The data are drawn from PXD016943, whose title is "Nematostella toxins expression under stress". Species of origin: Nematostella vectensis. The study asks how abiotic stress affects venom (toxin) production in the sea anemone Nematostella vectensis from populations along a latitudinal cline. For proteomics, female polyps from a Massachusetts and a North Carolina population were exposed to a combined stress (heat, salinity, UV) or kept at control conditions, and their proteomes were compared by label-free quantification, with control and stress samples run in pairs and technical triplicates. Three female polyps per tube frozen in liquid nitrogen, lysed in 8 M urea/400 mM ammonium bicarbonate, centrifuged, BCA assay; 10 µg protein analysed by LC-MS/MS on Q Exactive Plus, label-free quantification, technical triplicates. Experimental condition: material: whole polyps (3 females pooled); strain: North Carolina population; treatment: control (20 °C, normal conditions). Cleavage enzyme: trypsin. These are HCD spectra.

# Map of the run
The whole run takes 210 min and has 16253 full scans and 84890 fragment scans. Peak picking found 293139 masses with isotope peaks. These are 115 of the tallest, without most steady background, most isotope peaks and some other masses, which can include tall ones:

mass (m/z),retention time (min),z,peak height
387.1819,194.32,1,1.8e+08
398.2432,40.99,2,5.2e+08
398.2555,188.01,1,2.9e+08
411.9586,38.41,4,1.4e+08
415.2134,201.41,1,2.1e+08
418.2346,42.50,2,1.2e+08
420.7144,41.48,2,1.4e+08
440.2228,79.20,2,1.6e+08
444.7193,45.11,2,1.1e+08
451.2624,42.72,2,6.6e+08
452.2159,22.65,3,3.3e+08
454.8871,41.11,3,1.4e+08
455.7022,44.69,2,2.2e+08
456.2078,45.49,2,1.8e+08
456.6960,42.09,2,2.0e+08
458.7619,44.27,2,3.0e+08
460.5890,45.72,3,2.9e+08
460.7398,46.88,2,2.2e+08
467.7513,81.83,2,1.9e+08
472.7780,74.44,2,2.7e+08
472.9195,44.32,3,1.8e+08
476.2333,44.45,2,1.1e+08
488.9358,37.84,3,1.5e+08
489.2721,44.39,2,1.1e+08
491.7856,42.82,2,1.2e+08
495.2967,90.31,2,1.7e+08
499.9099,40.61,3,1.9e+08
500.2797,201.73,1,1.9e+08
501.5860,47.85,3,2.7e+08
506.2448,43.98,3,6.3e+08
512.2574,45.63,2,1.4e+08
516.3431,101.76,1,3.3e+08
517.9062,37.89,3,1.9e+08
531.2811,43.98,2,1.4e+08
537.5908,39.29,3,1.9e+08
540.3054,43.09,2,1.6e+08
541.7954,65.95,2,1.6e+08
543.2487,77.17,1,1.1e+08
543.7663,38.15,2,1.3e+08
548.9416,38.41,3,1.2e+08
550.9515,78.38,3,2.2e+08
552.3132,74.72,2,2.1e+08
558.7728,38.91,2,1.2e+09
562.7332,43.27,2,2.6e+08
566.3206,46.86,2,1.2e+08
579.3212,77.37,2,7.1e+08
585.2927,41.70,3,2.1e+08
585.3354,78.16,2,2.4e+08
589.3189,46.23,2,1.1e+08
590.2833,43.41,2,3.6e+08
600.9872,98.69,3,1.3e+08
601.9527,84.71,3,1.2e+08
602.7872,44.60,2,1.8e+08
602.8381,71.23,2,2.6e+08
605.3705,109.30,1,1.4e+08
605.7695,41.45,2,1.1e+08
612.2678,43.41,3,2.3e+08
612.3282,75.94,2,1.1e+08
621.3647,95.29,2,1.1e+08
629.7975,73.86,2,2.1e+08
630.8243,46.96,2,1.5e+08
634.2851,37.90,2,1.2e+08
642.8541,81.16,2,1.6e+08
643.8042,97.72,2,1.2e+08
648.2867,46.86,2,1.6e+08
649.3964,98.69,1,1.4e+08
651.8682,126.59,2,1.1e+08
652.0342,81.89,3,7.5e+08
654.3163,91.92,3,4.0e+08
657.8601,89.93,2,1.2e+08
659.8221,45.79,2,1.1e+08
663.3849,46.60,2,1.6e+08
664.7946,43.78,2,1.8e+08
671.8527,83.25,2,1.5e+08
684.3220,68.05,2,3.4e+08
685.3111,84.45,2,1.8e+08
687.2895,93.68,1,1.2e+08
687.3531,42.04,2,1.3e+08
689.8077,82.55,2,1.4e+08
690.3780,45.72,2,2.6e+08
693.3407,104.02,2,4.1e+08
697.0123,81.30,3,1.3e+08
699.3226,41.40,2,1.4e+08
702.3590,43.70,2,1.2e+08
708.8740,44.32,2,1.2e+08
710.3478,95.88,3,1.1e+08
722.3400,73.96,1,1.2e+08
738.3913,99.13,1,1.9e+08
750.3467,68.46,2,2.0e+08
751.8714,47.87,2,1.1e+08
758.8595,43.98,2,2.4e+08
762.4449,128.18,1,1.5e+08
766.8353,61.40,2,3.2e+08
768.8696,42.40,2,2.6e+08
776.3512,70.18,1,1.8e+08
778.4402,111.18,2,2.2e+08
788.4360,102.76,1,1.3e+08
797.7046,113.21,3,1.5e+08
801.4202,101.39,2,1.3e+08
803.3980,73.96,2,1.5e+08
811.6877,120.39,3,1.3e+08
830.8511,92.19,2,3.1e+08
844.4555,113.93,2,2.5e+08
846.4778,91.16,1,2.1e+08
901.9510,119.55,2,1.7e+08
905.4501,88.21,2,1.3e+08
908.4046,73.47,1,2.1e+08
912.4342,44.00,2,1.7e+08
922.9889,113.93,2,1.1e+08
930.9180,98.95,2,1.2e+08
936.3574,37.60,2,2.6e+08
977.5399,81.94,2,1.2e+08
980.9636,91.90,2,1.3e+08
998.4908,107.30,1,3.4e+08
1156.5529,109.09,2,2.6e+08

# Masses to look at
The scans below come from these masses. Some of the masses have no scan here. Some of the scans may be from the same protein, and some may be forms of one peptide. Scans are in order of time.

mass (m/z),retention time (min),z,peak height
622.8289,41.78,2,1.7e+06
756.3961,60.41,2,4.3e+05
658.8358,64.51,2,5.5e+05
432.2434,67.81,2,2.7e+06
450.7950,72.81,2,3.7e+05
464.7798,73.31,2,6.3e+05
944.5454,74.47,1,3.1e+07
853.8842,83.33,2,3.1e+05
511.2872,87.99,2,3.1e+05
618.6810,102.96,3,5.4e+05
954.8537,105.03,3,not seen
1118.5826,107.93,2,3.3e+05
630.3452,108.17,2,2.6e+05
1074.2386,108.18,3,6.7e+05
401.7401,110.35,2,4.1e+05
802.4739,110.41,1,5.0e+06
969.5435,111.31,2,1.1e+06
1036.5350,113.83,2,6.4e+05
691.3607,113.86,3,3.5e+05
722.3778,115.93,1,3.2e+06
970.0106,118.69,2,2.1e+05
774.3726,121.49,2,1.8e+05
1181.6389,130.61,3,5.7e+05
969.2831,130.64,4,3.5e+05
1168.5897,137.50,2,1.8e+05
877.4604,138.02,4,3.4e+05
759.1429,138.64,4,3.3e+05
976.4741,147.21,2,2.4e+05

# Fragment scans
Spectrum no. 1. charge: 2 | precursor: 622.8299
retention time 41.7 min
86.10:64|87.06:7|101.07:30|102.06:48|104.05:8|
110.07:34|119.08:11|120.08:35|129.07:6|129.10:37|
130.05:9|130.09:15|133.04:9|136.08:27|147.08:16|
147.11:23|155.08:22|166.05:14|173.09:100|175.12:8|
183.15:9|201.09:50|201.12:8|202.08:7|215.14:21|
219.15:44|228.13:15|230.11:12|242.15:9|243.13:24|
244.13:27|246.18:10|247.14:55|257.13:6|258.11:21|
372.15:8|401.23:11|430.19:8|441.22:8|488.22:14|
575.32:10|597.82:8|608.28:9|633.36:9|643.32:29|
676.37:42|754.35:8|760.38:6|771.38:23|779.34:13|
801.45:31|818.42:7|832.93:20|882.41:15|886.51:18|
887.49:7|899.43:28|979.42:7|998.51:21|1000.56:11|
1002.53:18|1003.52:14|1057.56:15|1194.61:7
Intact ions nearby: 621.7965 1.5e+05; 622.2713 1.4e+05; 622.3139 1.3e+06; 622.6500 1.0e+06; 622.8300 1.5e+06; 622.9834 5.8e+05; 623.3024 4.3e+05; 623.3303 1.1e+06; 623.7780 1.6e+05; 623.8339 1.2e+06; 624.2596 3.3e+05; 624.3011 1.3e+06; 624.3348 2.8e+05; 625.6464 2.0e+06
ID: VFVQQGRPDAQ
Probability correct: 0.99
From: VWFA domain-containing protein (NEMVEDRAFT_v1g207953, A7S7E3)
Labelled peaks:
b2	247.14
y2-NH3	201.09
a2	219.15
F immonium	120.08
Q immonium	101.07
y6	643.32
y8	899.43
y7	771.38
y9	998.51
y1	147.08
y8-NH3	882.41
y1-NH3	130.05
y4	430.19
y7-NH3	754.35
y8-H2O++	441.22
y1-H2O	129.07

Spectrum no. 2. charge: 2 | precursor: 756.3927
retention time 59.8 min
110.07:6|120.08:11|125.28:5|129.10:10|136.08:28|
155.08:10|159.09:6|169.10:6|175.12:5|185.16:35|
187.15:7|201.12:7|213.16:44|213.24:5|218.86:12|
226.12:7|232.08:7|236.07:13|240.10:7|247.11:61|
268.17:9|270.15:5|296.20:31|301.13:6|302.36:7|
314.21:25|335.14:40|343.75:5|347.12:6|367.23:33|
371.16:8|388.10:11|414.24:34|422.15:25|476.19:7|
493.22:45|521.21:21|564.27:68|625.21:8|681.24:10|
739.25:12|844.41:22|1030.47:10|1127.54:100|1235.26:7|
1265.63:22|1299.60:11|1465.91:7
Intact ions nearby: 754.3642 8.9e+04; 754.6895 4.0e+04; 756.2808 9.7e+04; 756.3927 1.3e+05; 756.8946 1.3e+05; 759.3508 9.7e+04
ID: LVTAPGESPAEVADR
Probability correct: 0.90
From: VWFA domain-containing protein (NEMVEDRAFT_v1g207953, A7S7E3)
Labelled peaks:
y11	1127.54
y11++	564.27
b2	213.16
a2	185.16
b4-H2O	367.23
b3-H2O	296.20
b3	314.21
y8	844.41
y13	1299.60
y10	1030.47
internal PG	155.08
internal PGES	371.16
internal APG	226.12
internal VT	201.12
internal AP	169.10
y1	175.12
internal TAP	270.15

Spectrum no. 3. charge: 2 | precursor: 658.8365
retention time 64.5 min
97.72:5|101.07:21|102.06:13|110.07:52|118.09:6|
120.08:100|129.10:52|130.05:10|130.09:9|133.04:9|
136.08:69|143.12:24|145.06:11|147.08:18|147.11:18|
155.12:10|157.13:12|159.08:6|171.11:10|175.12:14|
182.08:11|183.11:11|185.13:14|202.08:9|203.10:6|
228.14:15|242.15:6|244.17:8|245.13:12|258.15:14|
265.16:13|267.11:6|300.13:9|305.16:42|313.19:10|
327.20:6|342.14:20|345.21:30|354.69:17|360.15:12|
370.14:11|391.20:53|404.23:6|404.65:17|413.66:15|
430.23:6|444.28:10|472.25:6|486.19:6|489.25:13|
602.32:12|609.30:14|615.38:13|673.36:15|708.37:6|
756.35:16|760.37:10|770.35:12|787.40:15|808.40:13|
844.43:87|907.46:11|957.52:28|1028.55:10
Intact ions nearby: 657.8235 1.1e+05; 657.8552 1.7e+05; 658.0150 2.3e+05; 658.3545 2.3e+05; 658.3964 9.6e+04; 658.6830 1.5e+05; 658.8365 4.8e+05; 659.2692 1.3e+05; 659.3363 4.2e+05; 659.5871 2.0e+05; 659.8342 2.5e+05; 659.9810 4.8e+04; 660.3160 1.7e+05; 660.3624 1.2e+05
ID: SGGSALGNALENAR
Probability correct: 0.99
From: VWFA domain-containing protein (NEMVEDRAFT_v1g207953, A7S7E3)
Labelled peaks:
y8	844.43
y9	957.52
b5-H2O	342.14
y7	787.40
y6	673.36
y1	175.12
y4	489.25
E immonium	102.06
y5	602.32
b5	360.15
b2	145.06
y10	1028.55
b3	202.08
internal ALG	242.15

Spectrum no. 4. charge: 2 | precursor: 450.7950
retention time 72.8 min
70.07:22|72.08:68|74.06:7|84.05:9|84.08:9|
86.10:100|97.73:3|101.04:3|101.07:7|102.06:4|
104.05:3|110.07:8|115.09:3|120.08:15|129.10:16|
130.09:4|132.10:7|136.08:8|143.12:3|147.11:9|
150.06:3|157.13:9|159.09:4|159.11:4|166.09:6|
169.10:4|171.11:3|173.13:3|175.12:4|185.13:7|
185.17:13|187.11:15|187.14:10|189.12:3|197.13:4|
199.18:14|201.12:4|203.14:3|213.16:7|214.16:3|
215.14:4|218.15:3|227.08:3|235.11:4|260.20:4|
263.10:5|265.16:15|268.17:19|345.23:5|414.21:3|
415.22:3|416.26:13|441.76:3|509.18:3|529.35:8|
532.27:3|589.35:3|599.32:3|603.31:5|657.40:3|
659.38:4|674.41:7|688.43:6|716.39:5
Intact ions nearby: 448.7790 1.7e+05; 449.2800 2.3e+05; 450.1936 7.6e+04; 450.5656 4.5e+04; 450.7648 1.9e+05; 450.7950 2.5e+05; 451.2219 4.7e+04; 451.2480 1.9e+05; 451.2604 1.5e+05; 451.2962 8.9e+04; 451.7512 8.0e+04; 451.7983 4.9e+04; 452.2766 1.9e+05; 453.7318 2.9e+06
ID: VLVIITDK
Probability correct: 0.40
Also possible: VLVLITDK (confidence 0.40)
I/L variants: identical fragment masses.
From: VWFA domain-containing protein (NEMVEDRAFT_v1g207953, A7S7E3), if the peptide is right
Labelled peaks (best match):
L/I immonium	86.10
V immonium	72.08
y1-H2O	129.10
a2	185.17
K-NH3 immonium	84.08
y1	147.11
b2	213.16
T immonium	74.06
y6	688.43
y1-NH3	130.09
y5	589.35

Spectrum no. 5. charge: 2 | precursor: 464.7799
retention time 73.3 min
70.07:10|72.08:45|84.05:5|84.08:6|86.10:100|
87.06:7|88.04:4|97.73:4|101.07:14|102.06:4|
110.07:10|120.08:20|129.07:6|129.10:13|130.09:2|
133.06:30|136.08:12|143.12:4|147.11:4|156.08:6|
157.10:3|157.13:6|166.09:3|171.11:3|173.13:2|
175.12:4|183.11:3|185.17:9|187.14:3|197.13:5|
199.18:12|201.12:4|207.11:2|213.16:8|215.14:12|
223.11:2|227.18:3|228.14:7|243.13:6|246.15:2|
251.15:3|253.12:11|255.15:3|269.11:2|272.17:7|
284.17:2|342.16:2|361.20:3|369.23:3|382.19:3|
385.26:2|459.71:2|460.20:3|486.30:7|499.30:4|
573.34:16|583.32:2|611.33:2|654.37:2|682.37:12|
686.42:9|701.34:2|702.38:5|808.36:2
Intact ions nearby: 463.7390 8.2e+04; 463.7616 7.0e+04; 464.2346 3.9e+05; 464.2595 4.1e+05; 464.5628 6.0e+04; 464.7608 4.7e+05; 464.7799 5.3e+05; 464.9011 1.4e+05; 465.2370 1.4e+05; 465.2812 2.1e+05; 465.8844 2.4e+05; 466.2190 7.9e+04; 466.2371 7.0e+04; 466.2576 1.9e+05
ID: ELLSTIPR
Probability correct: 0.99
From: VWFA domain-containing protein (NEMVEDRAFT_v1g207953, A7S7E3)
Labelled peaks:
L/I immonium	86.10
y5	573.34
a2	215.14
P immonium	70.07
y6	686.42
y4	486.30
y2	272.17
b2	243.13
E-H2O immonium	84.05
a1	102.06
y1	175.12
y2-NH3	255.15
y3	385.26

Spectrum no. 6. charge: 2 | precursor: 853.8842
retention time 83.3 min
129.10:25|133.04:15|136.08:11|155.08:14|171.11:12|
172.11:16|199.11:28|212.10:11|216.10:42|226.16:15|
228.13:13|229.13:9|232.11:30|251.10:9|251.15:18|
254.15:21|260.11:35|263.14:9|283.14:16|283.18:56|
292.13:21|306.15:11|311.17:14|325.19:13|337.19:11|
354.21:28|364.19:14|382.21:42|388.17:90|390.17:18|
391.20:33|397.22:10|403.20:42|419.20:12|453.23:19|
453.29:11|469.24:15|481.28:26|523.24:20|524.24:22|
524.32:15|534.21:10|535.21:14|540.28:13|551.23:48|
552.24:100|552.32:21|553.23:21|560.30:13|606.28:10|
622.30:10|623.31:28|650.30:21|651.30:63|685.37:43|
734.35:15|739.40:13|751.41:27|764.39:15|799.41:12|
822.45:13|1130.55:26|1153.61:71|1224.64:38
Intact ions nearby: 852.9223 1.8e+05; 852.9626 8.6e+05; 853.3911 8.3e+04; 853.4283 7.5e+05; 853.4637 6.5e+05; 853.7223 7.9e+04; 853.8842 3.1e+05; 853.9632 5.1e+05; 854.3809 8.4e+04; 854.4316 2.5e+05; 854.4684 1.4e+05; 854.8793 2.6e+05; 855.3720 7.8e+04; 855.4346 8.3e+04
ID: TNMDDPDALGGEVMNK
Probability correct: 0.60
From: VWFA domain-containing protein (NEMVEDRAFT_v1g207953, A7S7E3), if the peptide is right
Labelled peaks:
b2	216.10
y11	1130.55
y1-H2O	129.10
y7	734.35

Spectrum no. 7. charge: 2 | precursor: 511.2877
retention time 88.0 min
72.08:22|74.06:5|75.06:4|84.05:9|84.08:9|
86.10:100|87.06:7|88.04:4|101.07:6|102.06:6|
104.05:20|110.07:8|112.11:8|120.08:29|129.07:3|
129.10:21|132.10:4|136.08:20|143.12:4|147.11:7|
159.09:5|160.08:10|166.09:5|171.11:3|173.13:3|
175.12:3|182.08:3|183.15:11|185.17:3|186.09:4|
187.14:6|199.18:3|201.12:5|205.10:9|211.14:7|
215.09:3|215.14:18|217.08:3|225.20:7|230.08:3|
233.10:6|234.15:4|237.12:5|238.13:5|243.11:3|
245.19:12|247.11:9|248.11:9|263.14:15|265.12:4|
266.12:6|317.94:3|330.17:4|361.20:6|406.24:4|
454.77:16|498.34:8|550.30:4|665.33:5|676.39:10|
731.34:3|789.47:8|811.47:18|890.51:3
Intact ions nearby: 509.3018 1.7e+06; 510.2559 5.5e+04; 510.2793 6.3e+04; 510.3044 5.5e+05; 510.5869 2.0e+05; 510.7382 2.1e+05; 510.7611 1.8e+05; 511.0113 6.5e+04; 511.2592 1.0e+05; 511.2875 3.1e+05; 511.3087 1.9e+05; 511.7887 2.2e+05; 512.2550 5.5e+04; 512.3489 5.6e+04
ID: MTISEIISK
Probability correct: 0.99
From: VWFA domain-containing protein (NEMVEDRAFT_v1g207953, A7S7E3)
Labelled peaks:
L/I immonium	86.10
y1-H2O	129.10
M immonium	104.05
y6	676.39
K-NH3 immonium	84.08
a2	205.10
E-H2O immonium	84.05
y7	789.47
y1	147.11
b2	233.10
E immonium	102.06
T immonium	74.06
internal ISE	330.17
y2	234.15
y8	890.51
b2-H2O	215.09

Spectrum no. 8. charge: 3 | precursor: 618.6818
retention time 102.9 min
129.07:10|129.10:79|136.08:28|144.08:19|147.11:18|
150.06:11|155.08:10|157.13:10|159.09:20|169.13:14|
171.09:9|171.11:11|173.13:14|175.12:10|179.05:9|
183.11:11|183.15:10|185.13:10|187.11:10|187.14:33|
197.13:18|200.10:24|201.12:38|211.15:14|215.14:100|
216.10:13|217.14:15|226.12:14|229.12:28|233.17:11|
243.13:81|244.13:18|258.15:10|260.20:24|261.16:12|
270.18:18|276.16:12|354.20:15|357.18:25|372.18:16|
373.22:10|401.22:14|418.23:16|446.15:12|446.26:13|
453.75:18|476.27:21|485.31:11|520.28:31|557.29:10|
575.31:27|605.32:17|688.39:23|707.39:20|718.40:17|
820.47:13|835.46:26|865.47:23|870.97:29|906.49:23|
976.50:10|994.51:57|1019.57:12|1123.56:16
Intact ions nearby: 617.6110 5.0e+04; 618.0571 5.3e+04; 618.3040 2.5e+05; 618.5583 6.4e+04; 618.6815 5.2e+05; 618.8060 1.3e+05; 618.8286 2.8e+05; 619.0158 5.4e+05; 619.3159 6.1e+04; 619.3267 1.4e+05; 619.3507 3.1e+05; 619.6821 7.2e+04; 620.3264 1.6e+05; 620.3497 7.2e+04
ID: IPGRPAIDQAFLEADKL
Probability correct: 0.95
From: VWFA domain-containing protein (NEMVEDRAFT_v1g207953, A7S7E3)
Labelled peaks:
y16++	870.97
y5	575.31
y7	835.46
internal IDQ	357.18
y2	260.20
y8	906.49
y6	688.39
b2	211.15
b8	820.47
y4	446.26
b10	1019.57
b5++	261.16
y5-H2O	557.29
a2	183.15

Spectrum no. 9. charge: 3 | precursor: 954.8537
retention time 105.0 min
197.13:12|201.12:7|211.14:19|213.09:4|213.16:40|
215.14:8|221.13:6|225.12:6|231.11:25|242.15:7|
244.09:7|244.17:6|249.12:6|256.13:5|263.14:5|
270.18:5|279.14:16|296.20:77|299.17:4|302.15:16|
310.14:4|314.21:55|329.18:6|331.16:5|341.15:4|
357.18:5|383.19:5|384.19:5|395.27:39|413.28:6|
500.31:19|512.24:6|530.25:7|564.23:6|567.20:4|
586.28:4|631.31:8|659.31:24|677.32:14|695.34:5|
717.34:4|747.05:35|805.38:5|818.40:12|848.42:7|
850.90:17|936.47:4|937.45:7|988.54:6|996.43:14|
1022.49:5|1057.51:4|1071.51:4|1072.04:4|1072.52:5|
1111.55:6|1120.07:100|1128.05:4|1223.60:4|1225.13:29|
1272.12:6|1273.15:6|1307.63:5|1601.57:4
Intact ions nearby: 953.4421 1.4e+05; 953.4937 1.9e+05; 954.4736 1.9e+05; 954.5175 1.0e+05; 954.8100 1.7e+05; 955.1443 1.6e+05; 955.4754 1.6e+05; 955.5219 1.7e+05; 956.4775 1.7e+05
ID: VITVPIPPDANEQELSAVASNKDNVIK with an M+1 precursor
Probability correct: 0.60
From: VWFA domain-containing protein (NEMVEDRAFT_v1g207953, A7S7E3), if the peptide is right
Labelled peaks:
y21++	1120.07
b3-H2O	296.20
b3	314.21
b2	213.16
b4-H2O	395.27
y23++	1225.13
internal PI	211.14
internal VP	197.13
internal IT	215.14
internal AVA	242.15
internal TV	201.12
internal NE	244.09
y9	988.54
b4	413.28
y21-NH3++	1111.55
internal SAVA	329.18
internal PPD	310.14
internal PD	213.09

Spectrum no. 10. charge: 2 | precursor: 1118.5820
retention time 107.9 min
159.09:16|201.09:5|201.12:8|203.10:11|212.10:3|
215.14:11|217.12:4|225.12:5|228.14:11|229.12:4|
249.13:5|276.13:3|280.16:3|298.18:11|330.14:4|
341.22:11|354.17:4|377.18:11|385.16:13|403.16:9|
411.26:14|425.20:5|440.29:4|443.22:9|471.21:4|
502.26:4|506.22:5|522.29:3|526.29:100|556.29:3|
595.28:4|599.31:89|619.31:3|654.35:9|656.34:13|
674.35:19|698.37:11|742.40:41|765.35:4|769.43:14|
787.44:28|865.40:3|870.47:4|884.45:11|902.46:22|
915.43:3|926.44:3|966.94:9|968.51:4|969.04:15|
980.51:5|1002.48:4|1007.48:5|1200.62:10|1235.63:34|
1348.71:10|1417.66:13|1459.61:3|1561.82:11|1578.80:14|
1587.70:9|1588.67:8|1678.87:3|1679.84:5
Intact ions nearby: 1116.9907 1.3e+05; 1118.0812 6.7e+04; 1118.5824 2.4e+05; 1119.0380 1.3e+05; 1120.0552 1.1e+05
ID: ELEAITPNNDDIIVVPPEEK with an M+1 precursor
Probability correct: 0.85
From: VWFA domain-containing protein (NEMVEDRAFT_v1g207953, A7S7E3)
Labelled peaks:
y5	599.31
y11-H2O	1235.63
y14	1578.80
y6	698.37
a2	215.14
b4	443.22
y15	1679.84
b2-H2O	225.12
b4-H2O	425.20
y4	502.26
b3-H2O	354.17
b5	556.29

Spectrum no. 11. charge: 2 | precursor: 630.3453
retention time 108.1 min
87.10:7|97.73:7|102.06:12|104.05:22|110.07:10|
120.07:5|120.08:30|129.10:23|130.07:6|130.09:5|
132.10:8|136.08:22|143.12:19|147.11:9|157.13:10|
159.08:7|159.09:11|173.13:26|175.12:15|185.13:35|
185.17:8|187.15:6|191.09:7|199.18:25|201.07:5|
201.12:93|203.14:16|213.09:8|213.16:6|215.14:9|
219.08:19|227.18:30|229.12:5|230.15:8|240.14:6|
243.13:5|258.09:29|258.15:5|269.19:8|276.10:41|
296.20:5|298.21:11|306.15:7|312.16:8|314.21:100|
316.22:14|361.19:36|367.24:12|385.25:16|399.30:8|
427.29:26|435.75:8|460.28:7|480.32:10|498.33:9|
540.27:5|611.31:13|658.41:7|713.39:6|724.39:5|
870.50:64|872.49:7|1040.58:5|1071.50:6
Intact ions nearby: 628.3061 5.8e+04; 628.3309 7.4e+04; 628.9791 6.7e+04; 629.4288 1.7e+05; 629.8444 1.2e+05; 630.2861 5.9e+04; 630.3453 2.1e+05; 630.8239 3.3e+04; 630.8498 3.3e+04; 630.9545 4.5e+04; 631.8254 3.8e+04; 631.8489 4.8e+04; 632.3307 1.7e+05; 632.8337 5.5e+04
ID: MSGIPDVVEALK with an M+1 precursor
Probability correct: 0.99
From: VWFA domain-containing protein (NEMVEDRAFT_v1g207953, A7S7E3)
Labelled peaks:
y3-NH3	314.21
y8	870.50
b3	276.10
b3-H2O	258.09
y1-H2O	129.10
M immonium	104.05
b2	219.08
internal PDVVEA	611.31
E immonium	102.06
y1	147.11
internal PDV	312.16
y8++	435.75
a2	191.09
y6	658.41
y4	460.28
internal SGI-H2O	240.14
b2-H2O	201.07
internal SGI	258.15
internal PDVVE	540.27
y1-NH3	130.09

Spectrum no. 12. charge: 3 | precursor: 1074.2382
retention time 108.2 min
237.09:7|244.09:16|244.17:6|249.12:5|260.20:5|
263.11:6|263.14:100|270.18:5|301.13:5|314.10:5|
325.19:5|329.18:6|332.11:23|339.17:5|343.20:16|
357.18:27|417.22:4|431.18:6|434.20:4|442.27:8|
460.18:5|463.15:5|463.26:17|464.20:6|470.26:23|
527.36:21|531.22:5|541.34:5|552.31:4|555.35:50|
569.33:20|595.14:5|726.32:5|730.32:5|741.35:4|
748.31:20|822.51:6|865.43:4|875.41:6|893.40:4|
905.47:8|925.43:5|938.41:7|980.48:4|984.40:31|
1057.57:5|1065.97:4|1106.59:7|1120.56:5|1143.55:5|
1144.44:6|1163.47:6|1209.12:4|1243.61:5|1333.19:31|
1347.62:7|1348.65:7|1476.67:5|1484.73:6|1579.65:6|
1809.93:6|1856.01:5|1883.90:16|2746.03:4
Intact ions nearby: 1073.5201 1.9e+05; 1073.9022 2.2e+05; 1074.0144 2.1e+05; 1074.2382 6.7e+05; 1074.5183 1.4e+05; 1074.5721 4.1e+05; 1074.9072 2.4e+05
ID: KVDVIPVAIGSESDPDQLLHTTSDNTNLIK with an M+1 precursor
Probability correct: 0.90
From: VWFA domain-containing protein (NEMVEDRAFT_v1g207953, A7S7E3)
Labelled peaks:
b5	555.35
y25++	1333.19
internal DQL	357.18
internal ESD	332.11
internal DQLL	470.26
a5	527.36
b3	343.20
b4	442.27
y16++	905.47
y10	1106.59
internal TNL	329.18
y4++	244.17
y16	1809.93
b8	822.51
y2	260.20
b20++	1057.57
internal ESD-H2O	314.10
b3-H2O	325.19

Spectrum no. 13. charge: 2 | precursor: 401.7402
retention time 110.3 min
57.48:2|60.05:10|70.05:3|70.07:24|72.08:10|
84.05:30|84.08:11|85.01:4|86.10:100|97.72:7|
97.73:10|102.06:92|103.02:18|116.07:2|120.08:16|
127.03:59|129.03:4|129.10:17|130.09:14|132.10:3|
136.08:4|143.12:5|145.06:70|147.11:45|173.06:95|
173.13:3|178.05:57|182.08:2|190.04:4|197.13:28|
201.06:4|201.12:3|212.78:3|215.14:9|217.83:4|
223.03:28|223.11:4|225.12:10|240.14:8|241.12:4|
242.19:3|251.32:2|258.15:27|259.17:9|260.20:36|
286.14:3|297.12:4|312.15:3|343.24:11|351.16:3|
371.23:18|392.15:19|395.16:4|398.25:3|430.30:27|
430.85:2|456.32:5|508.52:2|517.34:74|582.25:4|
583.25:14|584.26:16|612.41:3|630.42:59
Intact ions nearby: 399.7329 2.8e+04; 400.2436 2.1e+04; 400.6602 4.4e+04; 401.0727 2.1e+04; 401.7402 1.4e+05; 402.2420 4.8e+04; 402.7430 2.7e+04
ID: GDISAVIK
Probability correct: 0.98
From: VWFA domain-containing protein (NEMVEDRAFT_v1g207953, A7S7E3)
Labelled peaks:
L/I immonium	86.10
b2	173.06
y5	517.34
a2	145.06
y6	630.42
y1	147.11
y2	260.20
a3	258.15
y4	430.30
internal ISAV	371.23
y1-H2O	129.10
y1-NH3	130.09
K-NH3 immonium	84.08
V immonium	72.08
S immonium	60.05
y5++	259.17
b3	286.14
internal IS	201.12
y2-H2O	242.19
y6-H2O	612.41

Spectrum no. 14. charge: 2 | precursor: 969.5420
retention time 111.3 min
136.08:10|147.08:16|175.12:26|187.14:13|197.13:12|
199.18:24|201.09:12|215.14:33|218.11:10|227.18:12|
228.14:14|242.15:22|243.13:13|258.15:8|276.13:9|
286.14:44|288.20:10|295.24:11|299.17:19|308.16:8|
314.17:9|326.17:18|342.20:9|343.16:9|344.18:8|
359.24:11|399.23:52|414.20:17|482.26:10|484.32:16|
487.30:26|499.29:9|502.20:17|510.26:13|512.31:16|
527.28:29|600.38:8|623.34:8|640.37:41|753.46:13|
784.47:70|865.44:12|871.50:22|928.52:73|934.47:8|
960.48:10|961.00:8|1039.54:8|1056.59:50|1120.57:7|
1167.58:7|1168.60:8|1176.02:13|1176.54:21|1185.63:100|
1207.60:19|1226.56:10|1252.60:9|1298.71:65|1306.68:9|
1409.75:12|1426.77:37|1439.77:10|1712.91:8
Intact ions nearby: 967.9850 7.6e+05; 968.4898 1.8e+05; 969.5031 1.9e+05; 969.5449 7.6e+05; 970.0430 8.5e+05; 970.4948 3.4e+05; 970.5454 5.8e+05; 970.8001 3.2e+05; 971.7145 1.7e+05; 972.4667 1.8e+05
ID: LIDGLQIEQGSPSLGAALR
Probability correct: 0.99
From: VWFA domain-containing protein (NEMVEDRAFT_v1g207953, A7S7E3)
Labelled peaks:
y12	1185.63
y10	928.52
y8	784.47
y13	1298.71
b4	399.23
y11	1056.59
internal IDG	286.14
b6	640.37
y14	1426.77
internal IE-CO	215.14
y1	175.12
y5	487.30
a2	199.18
internal LQ	242.15
y9	871.50
internal GLQ	299.17
internal DGLQ	414.20
b5	512.31
b7	753.46
internal IE	243.13
y14-NH3	1409.75
b2	227.18
y3	359.24
y2	288.20
b3	342.20
y6	600.38
y12-NH3	1168.60
internal SLG	258.15
b6-NH3	623.34

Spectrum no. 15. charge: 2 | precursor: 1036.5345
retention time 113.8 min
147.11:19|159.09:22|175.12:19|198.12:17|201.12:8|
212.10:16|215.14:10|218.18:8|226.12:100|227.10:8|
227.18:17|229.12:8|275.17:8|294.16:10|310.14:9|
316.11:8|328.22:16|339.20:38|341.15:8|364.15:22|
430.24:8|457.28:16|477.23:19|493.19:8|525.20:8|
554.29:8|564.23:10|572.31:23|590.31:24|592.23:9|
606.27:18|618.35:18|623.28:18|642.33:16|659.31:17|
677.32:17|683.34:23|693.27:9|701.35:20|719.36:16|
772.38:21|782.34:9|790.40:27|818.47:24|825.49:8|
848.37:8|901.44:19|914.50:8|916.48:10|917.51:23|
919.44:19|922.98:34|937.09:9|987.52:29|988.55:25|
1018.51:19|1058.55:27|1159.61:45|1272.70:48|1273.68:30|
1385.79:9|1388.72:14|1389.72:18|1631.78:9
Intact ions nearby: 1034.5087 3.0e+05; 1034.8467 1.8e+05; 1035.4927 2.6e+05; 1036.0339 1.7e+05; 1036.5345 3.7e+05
ID: SGNSPNEILTAAASLEGNGIR with an M+1 precursor
Probability correct: 0.85
From: VWFA domain-containing protein (NEMVEDRAFT_v1g207953, A7S7E3)
Labelled peaks:
y13	1272.70
y12	1159.61
y10	987.52
y11	1058.55
y1	175.12
y9	916.48
y14	1385.79
b8-NH3	782.34

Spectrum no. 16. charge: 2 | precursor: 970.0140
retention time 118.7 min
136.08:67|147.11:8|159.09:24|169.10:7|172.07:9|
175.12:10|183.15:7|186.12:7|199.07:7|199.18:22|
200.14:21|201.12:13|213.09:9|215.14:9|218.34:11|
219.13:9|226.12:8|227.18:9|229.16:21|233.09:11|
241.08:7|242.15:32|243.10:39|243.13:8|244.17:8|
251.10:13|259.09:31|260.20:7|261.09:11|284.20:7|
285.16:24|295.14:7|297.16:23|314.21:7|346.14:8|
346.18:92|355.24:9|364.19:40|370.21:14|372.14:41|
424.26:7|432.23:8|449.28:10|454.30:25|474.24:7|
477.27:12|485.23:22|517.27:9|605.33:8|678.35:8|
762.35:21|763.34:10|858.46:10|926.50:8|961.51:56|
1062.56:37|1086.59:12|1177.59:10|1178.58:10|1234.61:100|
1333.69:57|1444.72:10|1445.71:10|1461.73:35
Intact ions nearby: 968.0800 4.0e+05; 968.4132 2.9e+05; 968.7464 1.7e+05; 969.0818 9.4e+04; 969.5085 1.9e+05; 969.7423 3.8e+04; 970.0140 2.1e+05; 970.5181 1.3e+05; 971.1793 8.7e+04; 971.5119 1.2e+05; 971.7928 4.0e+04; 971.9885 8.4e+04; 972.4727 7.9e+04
ID: YSLIQVGDTPSVELNFR with an M+1 precursor
Probability correct: 0.99
From: VWFA domain-containing protein (NEMVEDRAFT_v1g207953, A7S7E3)
Labelled peaks:
y11	1234.61
b3-H2O	346.18
Y immonium	136.08
y12	1333.69
y8	961.51
b3	364.19
y9	1062.56
y13	1461.73
internal IQ	242.15
internal LIQV	454.30
internal QVG	285.16
internal LI-CO	199.18
b2	251.10
internal SL	201.12
b4	477.27
b2-H2O	233.09
y10	1177.59
y13-NH3	1444.72
y1	175.12
a4	449.28
internal LIQ	355.24
internal LI	227.18
internal EL-CO	215.14
internal EL	243.13
b5	605.33
y5	678.35
internal SLI	314.21

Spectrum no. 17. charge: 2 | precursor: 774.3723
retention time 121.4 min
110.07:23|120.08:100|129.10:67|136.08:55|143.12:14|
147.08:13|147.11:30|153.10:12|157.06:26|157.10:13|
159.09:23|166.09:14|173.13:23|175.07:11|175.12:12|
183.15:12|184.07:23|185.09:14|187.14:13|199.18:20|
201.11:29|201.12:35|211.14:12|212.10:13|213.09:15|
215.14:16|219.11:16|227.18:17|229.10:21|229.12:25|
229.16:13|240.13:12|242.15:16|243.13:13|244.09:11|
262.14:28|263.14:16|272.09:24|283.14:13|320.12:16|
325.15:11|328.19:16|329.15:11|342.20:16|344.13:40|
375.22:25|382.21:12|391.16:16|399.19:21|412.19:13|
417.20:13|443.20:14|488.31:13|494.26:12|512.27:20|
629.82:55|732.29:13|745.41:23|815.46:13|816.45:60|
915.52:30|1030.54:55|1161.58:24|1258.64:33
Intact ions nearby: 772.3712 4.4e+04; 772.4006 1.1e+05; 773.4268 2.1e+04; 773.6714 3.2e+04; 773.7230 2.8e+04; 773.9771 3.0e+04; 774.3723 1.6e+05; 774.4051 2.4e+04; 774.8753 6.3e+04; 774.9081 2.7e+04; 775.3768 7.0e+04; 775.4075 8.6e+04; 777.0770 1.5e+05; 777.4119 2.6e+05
ID: SSDPMDVAEQILDK
Probability correct: 0.99
From: VWFA domain-containing protein (NEMVEDRAFT_v1g207953, A7S7E3)
Labelled peaks:
y1-H2O	129.10
y7	816.45
y11++	629.82
y9	1030.54
internal DPM	344.13
y11	1258.64
y8	915.52
y1	147.11
y2	262.14
b2-H2O	157.06
y3	375.22
b3-H2O	272.09
y10	1161.58
y6	745.41
internal ILD	342.20
internal PMDV	443.20
b7	732.29
y4	488.31
a2	147.08
b2	175.07
internal AEQ	329.15

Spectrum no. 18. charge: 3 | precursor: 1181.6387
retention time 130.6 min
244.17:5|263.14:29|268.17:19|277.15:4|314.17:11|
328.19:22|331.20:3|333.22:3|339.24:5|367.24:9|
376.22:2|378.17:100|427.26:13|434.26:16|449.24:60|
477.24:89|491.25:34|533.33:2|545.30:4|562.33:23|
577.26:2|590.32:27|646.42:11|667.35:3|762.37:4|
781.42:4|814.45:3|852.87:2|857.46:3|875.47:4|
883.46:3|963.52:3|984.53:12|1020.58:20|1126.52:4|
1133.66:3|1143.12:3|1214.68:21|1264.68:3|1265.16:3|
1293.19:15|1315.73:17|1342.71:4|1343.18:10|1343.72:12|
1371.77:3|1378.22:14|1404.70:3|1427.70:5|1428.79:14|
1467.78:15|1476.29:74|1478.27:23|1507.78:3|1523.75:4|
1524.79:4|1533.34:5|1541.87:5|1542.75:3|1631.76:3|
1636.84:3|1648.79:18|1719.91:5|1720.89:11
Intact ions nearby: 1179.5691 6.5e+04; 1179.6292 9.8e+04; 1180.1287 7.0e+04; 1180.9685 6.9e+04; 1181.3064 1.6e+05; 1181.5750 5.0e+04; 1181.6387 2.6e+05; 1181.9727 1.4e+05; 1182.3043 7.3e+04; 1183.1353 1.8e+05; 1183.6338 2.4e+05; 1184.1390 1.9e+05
ID: YVDVIPVAVGNEGSEDELLLLTPNKNDLVTVSK with an M+2 precursor
Probability correct: 0.99
From: VWFA domain-containing protein (NEMVEDRAFT_v1g207953, A7S7E3)
Labelled peaks:
b3	378.17
b4	477.24
y28++	1476.29
a4	449.24
b2	263.14
b5	590.32
a5	562.33
internal DVI	328.19
y11	1214.68
internal PVA	268.17
y12	1315.73
y4	434.26
y24++	1293.19
y28-NH3++	1467.78
y26++	1378.22
y13	1428.79
internal VDVI	427.26
y6	646.42
internal VDV	314.17
internal PVAV	367.24
y14	1541.87
y25++	1342.71
y8	875.47
y21++	1143.12
y23++	1264.68
y3	333.22
y5	533.33

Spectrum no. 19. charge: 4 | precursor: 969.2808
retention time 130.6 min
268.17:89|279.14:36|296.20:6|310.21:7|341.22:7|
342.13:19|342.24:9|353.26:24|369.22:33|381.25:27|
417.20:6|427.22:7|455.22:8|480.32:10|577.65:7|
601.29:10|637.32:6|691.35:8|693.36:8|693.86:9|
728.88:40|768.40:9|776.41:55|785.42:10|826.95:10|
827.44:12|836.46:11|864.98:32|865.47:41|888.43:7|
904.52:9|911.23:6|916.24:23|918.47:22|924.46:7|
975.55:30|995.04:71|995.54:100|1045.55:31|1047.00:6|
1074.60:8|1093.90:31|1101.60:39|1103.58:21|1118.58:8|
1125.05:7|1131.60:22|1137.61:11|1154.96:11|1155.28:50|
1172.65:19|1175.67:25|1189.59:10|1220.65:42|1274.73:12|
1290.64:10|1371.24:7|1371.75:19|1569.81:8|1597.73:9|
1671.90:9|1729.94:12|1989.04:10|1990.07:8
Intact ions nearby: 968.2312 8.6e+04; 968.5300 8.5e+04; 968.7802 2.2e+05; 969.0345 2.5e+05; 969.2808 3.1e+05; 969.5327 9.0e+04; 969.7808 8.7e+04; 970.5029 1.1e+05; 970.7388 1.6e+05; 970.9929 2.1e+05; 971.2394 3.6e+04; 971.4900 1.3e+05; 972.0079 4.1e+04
ID: VIPVAIGDEVHPGELAALTPYPEDIVTVAKPFYPPR with an M+3 precursor
Probability correct: 0.90
From: VWFA domain-containing protein (NEMVEDRAFT_v1g207953, A7S7E3)
Labelled peaks:
y17++ iso1	995.54
internal PVA	268.17
y17++	995.04
y6	776.41
y22-H2O++	1220.65
y15++ iso1	865.47
y3	369.22
y15++	864.98
y18++	1045.55
y8	975.55
internal IPVA	381.25
y10	1175.67
y25++ iso1	1371.75
internal PED	342.13
y11	1274.73
y20++	1137.61
y17	1989.04
b5	480.32
y7	904.52
internal PEDI	455.22
y9	1074.60
y25++	1371.24
b3	310.21
internal VAIG	341.22

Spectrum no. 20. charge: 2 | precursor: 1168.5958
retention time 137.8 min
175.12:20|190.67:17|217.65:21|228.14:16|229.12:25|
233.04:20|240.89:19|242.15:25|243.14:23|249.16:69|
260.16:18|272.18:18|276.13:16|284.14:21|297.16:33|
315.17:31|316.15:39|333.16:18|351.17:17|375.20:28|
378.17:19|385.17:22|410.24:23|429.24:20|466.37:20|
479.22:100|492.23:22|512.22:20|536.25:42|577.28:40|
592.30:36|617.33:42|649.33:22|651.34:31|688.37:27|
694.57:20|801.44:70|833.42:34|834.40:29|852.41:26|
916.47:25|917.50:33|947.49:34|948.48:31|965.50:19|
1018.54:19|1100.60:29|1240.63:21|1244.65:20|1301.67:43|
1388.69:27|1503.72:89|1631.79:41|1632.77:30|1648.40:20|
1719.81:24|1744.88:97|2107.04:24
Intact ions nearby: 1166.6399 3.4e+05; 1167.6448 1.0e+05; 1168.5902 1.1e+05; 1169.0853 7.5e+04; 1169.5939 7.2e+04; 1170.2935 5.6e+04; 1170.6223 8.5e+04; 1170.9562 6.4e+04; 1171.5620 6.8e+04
ID: YISDILQDSGGSALDLALEEAR
Probability correct: 0.99
From: VWFA domain-containing protein (NEMVEDRAFT_v1g207953, A7S7E3)
Labelled peaks:
b4	479.22
y17	1744.88
y15	1503.72
y7	801.44
a2	249.16
y13	1301.67
y5	617.33
y16	1631.79
internal ISD	316.15
b5	592.30
y13++	651.34
b8	948.48
y10	1100.60
y3	375.20
y6	688.37
y14	1388.69
internal LQ	242.15
y8	916.47
internal DI	229.12
internal LE	243.14
y12	1244.65
y1	175.12

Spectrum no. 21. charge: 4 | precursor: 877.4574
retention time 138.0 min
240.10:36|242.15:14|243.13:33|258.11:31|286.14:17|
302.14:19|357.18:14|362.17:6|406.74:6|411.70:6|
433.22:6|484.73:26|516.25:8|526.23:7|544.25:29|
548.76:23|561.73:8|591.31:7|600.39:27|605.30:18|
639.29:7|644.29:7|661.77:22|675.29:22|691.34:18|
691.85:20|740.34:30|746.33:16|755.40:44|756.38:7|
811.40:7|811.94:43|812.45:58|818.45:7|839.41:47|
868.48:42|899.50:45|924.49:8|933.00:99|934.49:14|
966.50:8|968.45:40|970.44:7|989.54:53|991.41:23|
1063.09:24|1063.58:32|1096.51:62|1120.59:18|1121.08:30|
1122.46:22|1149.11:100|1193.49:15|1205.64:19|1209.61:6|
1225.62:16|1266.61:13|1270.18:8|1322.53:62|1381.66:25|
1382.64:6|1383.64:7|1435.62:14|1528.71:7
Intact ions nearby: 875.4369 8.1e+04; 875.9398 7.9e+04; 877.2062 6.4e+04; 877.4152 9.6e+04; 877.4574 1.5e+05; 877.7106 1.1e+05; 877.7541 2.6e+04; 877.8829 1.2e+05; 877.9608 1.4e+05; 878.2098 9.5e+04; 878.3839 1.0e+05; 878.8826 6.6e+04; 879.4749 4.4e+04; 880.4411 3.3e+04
ID: FRDGYTVEQLGDFIELLQRPNDSPDVAAALR with an M+1 precursor
Probability correct: 0.99
From: VWFA domain-containing protein (NEMVEDRAFT_v1g207953, A7S7E3)
Labelled peaks:
y21++	1149.11
y17++	933.00
b9	1096.51
y18++	989.54
b7	839.41
y9	899.50
y14++	755.40
y15++	811.94
y16++	868.48
b8	968.45
internal EQ-H2O	240.10
internal IE	243.13
internal EQ	258.11
b6	740.34
y20++ iso1	1121.08
y6	600.39
b8++	484.73
b12	1381.66
b9++	548.76
y22++	1205.64
y20++	1120.59
b10++	605.30
internal LGD	286.14
y12	1225.62
internal VEQ	357.18
internal QL	242.15
b11	1266.61
y17-NH3++	924.49
b13	1528.71
b5	639.29
b10	1209.61
y8++	406.74

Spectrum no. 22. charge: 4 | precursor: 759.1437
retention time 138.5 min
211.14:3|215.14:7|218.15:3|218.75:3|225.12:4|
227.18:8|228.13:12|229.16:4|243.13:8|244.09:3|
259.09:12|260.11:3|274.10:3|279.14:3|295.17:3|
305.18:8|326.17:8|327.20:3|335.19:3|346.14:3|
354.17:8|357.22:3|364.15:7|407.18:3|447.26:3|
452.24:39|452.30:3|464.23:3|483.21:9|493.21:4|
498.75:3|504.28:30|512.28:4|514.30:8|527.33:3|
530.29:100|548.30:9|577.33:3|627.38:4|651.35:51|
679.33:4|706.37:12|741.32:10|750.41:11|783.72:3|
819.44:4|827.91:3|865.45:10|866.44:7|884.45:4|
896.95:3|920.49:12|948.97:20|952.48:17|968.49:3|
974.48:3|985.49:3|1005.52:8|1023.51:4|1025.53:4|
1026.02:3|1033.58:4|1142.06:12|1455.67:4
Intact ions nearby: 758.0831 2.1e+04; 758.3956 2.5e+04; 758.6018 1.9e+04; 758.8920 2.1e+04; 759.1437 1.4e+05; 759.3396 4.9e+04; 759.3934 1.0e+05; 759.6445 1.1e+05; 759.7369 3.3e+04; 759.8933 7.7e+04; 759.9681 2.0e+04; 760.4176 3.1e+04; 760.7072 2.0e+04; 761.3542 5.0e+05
ID: ISGIRPNDDGDSLDKALELASDVFGAASAK with an M+1 precursor
Probability correct: 0.99
From: VWFA domain-containing protein (NEMVEDRAFT_v1g207953, A7S7E3)
Labelled peaks:
y7	651.35
y6	504.28
b18++	948.97
y10	952.48
b22++	1142.06
y8	750.41
y9	865.45
y7++	326.17
b19++	1005.52
y3	305.18
b14	1455.67
b17++	884.45
y11	1023.51
y5	447.26
b16++	827.91
internal ASD	274.10
b9	968.49
b5	527.33
internal LDK	357.22
y2	218.15

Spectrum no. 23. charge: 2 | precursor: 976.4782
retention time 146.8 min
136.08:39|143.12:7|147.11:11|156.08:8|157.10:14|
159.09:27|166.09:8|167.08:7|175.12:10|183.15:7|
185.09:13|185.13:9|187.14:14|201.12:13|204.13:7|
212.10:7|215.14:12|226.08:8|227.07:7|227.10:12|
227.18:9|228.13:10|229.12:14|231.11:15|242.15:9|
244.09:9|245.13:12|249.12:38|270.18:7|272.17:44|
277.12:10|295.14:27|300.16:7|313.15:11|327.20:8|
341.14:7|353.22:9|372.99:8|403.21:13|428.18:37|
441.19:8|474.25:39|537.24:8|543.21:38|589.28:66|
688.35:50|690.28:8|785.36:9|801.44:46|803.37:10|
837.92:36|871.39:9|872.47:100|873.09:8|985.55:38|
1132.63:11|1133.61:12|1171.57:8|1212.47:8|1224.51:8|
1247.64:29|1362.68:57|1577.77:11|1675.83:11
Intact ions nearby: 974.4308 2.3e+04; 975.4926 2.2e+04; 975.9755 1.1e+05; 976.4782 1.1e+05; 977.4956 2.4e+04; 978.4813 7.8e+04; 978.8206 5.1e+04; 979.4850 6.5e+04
ID: EFPSQDDFLALVDAMPR with an M+1 precursor
Probability correct: 0.99
From: VWFA domain-containing protein (NEMVEDRAFT_v1g207953, A7S7E3)
Labelled peaks:
y8	872.47
y5	589.28
y6	688.35
y7	801.44
y2	272.17
y4	474.25
a2	249.12
y9	985.55
internal PSQDD	543.21
internal PSQD	428.18
y15++	837.92
y11	1247.64
internal PSQ-H2O	295.14
internal PS-CO	157.10
y3	403.21
internal PS	185.09
internal FP	245.13
internal PSQ	313.15
y10	1132.63
y14	1577.77
y1	175.12
b2	277.12
internal QD	244.09
internal LA	185.13
internal PSQDDF	690.28
internal PS-H2O	167.08

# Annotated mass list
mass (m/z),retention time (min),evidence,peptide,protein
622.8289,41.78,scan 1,VFVQQGRPDAQ,VWFA domain-containing protein (A7S7E3)
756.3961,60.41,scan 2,LVTAPGESPAEVADR,VWFA domain-containing protein (A7S7E3)
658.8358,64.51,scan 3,SGGSALGNALENAR,VWFA domain-containing protein (A7S7E3)
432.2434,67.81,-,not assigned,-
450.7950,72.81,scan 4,VLVIITDK (only a guess),"VWFA domain-containing protein (A7S7E3), if the peptide is right"
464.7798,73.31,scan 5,ELLSTIPR,VWFA domain-containing protein (A7S7E3)
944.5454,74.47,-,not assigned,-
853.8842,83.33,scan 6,TNMDDPDALGGEVMNK (uncertain),"VWFA domain-containing protein (A7S7E3), if the peptide is right"
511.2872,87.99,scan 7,MTISEIISK,VWFA domain-containing protein (A7S7E3)
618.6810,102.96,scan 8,IPGRPAIDQAFLEADKL,VWFA domain-containing protein (A7S7E3)
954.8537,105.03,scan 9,VITVPIPPDANEQELSAVASNKDNVIK with an M+1 precursor (uncertain),"VWFA domain-containing protein (A7S7E3), if the peptide is right"
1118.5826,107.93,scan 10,ELEAITPNNDDIIVVPPEEK with an M+1 precursor,VWFA domain-containing protein (A7S7E3)
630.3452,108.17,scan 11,MSGIPDVVEALK with an M+1 precursor,VWFA domain-containing protein (A7S7E3)
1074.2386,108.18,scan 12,KVDVIPVAIGSESDPDQLLHTTSDNTNLIK with an M+1 precursor,VWFA domain-containing protein (A7S7E3)
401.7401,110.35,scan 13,GDISAVIK,VWFA domain-containing protein (A7S7E3)
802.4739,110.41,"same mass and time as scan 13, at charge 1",GDISAVIK,VWFA domain-containing protein (A7S7E3)
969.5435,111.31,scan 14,LIDGLQIEQGSPSLGAALR,VWFA domain-containing protein (A7S7E3)
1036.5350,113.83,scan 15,SGNSPNEILTAAASLEGNGIR with an M+1 precursor,VWFA domain-containing protein (A7S7E3)
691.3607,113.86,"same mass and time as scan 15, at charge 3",SGNSPNEILTAAASLEGNGIR with an M+1 precursor,VWFA domain-containing protein (A7S7E3)
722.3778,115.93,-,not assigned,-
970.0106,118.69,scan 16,YSLIQVGDTPSVELNFR with an M+1 precursor,VWFA domain-containing protein (A7S7E3)
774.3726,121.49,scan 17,SSDPMDVAEQILDK,VWFA domain-containing protein (A7S7E3)
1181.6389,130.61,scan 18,YVDVIPVAVGNEGSEDELLLLTPNKNDLVTVSK with an M+2 precursor,VWFA domain-containing protein (A7S7E3)
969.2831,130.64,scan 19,VIPVAIGDEVHPGELAALTPYPEDIVTVAKPFYPPR with an M+3 precursor,VWFA domain-containing protein (A7S7E3)
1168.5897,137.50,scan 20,YISDILQDSGGSALDLALEEAR,VWFA domain-containing protein (A7S7E3)
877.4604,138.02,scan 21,FRDGYTVEQLGDFIELLQRPNDSPDVAAALR with an M+1 precursor,VWFA domain-containing protein (A7S7E3)
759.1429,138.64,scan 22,ISGIRPNDDGDSLDKALELASDVFGAASAK with an M+1 precursor,VWFA domain-containing protein (A7S7E3)
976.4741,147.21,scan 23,EFPSQDDFLALVDAMPR with an M+1 precursor,VWFA domain-containing protein (A7S7E3)

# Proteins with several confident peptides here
- Scans 1, 2, 3, 5, 7, 8, 10, 11, 12, 13, 14, 15, 16, 17, 18, 19, 20, 21, 22 and 23: 20 peptides of VWFA domain-containing protein (NEMVEDRAFT_v1g207953, A7S7E3). These scans cover residues 434-466, 564-580, 620-649, 1207-1226, 1776-1790, 2346-2381, 3767-3778, 3945-3963, 4121-4137, 4139-4152, 4585-4592, 5430-5459, 5562-5570, 5816-5826, 6342-6349, 6498-6514, 6526-6547, 6992-7005, 7128-7148 and 8583-8613 of its 8745 residues. Scans 4, 6 and 9 may belong here too.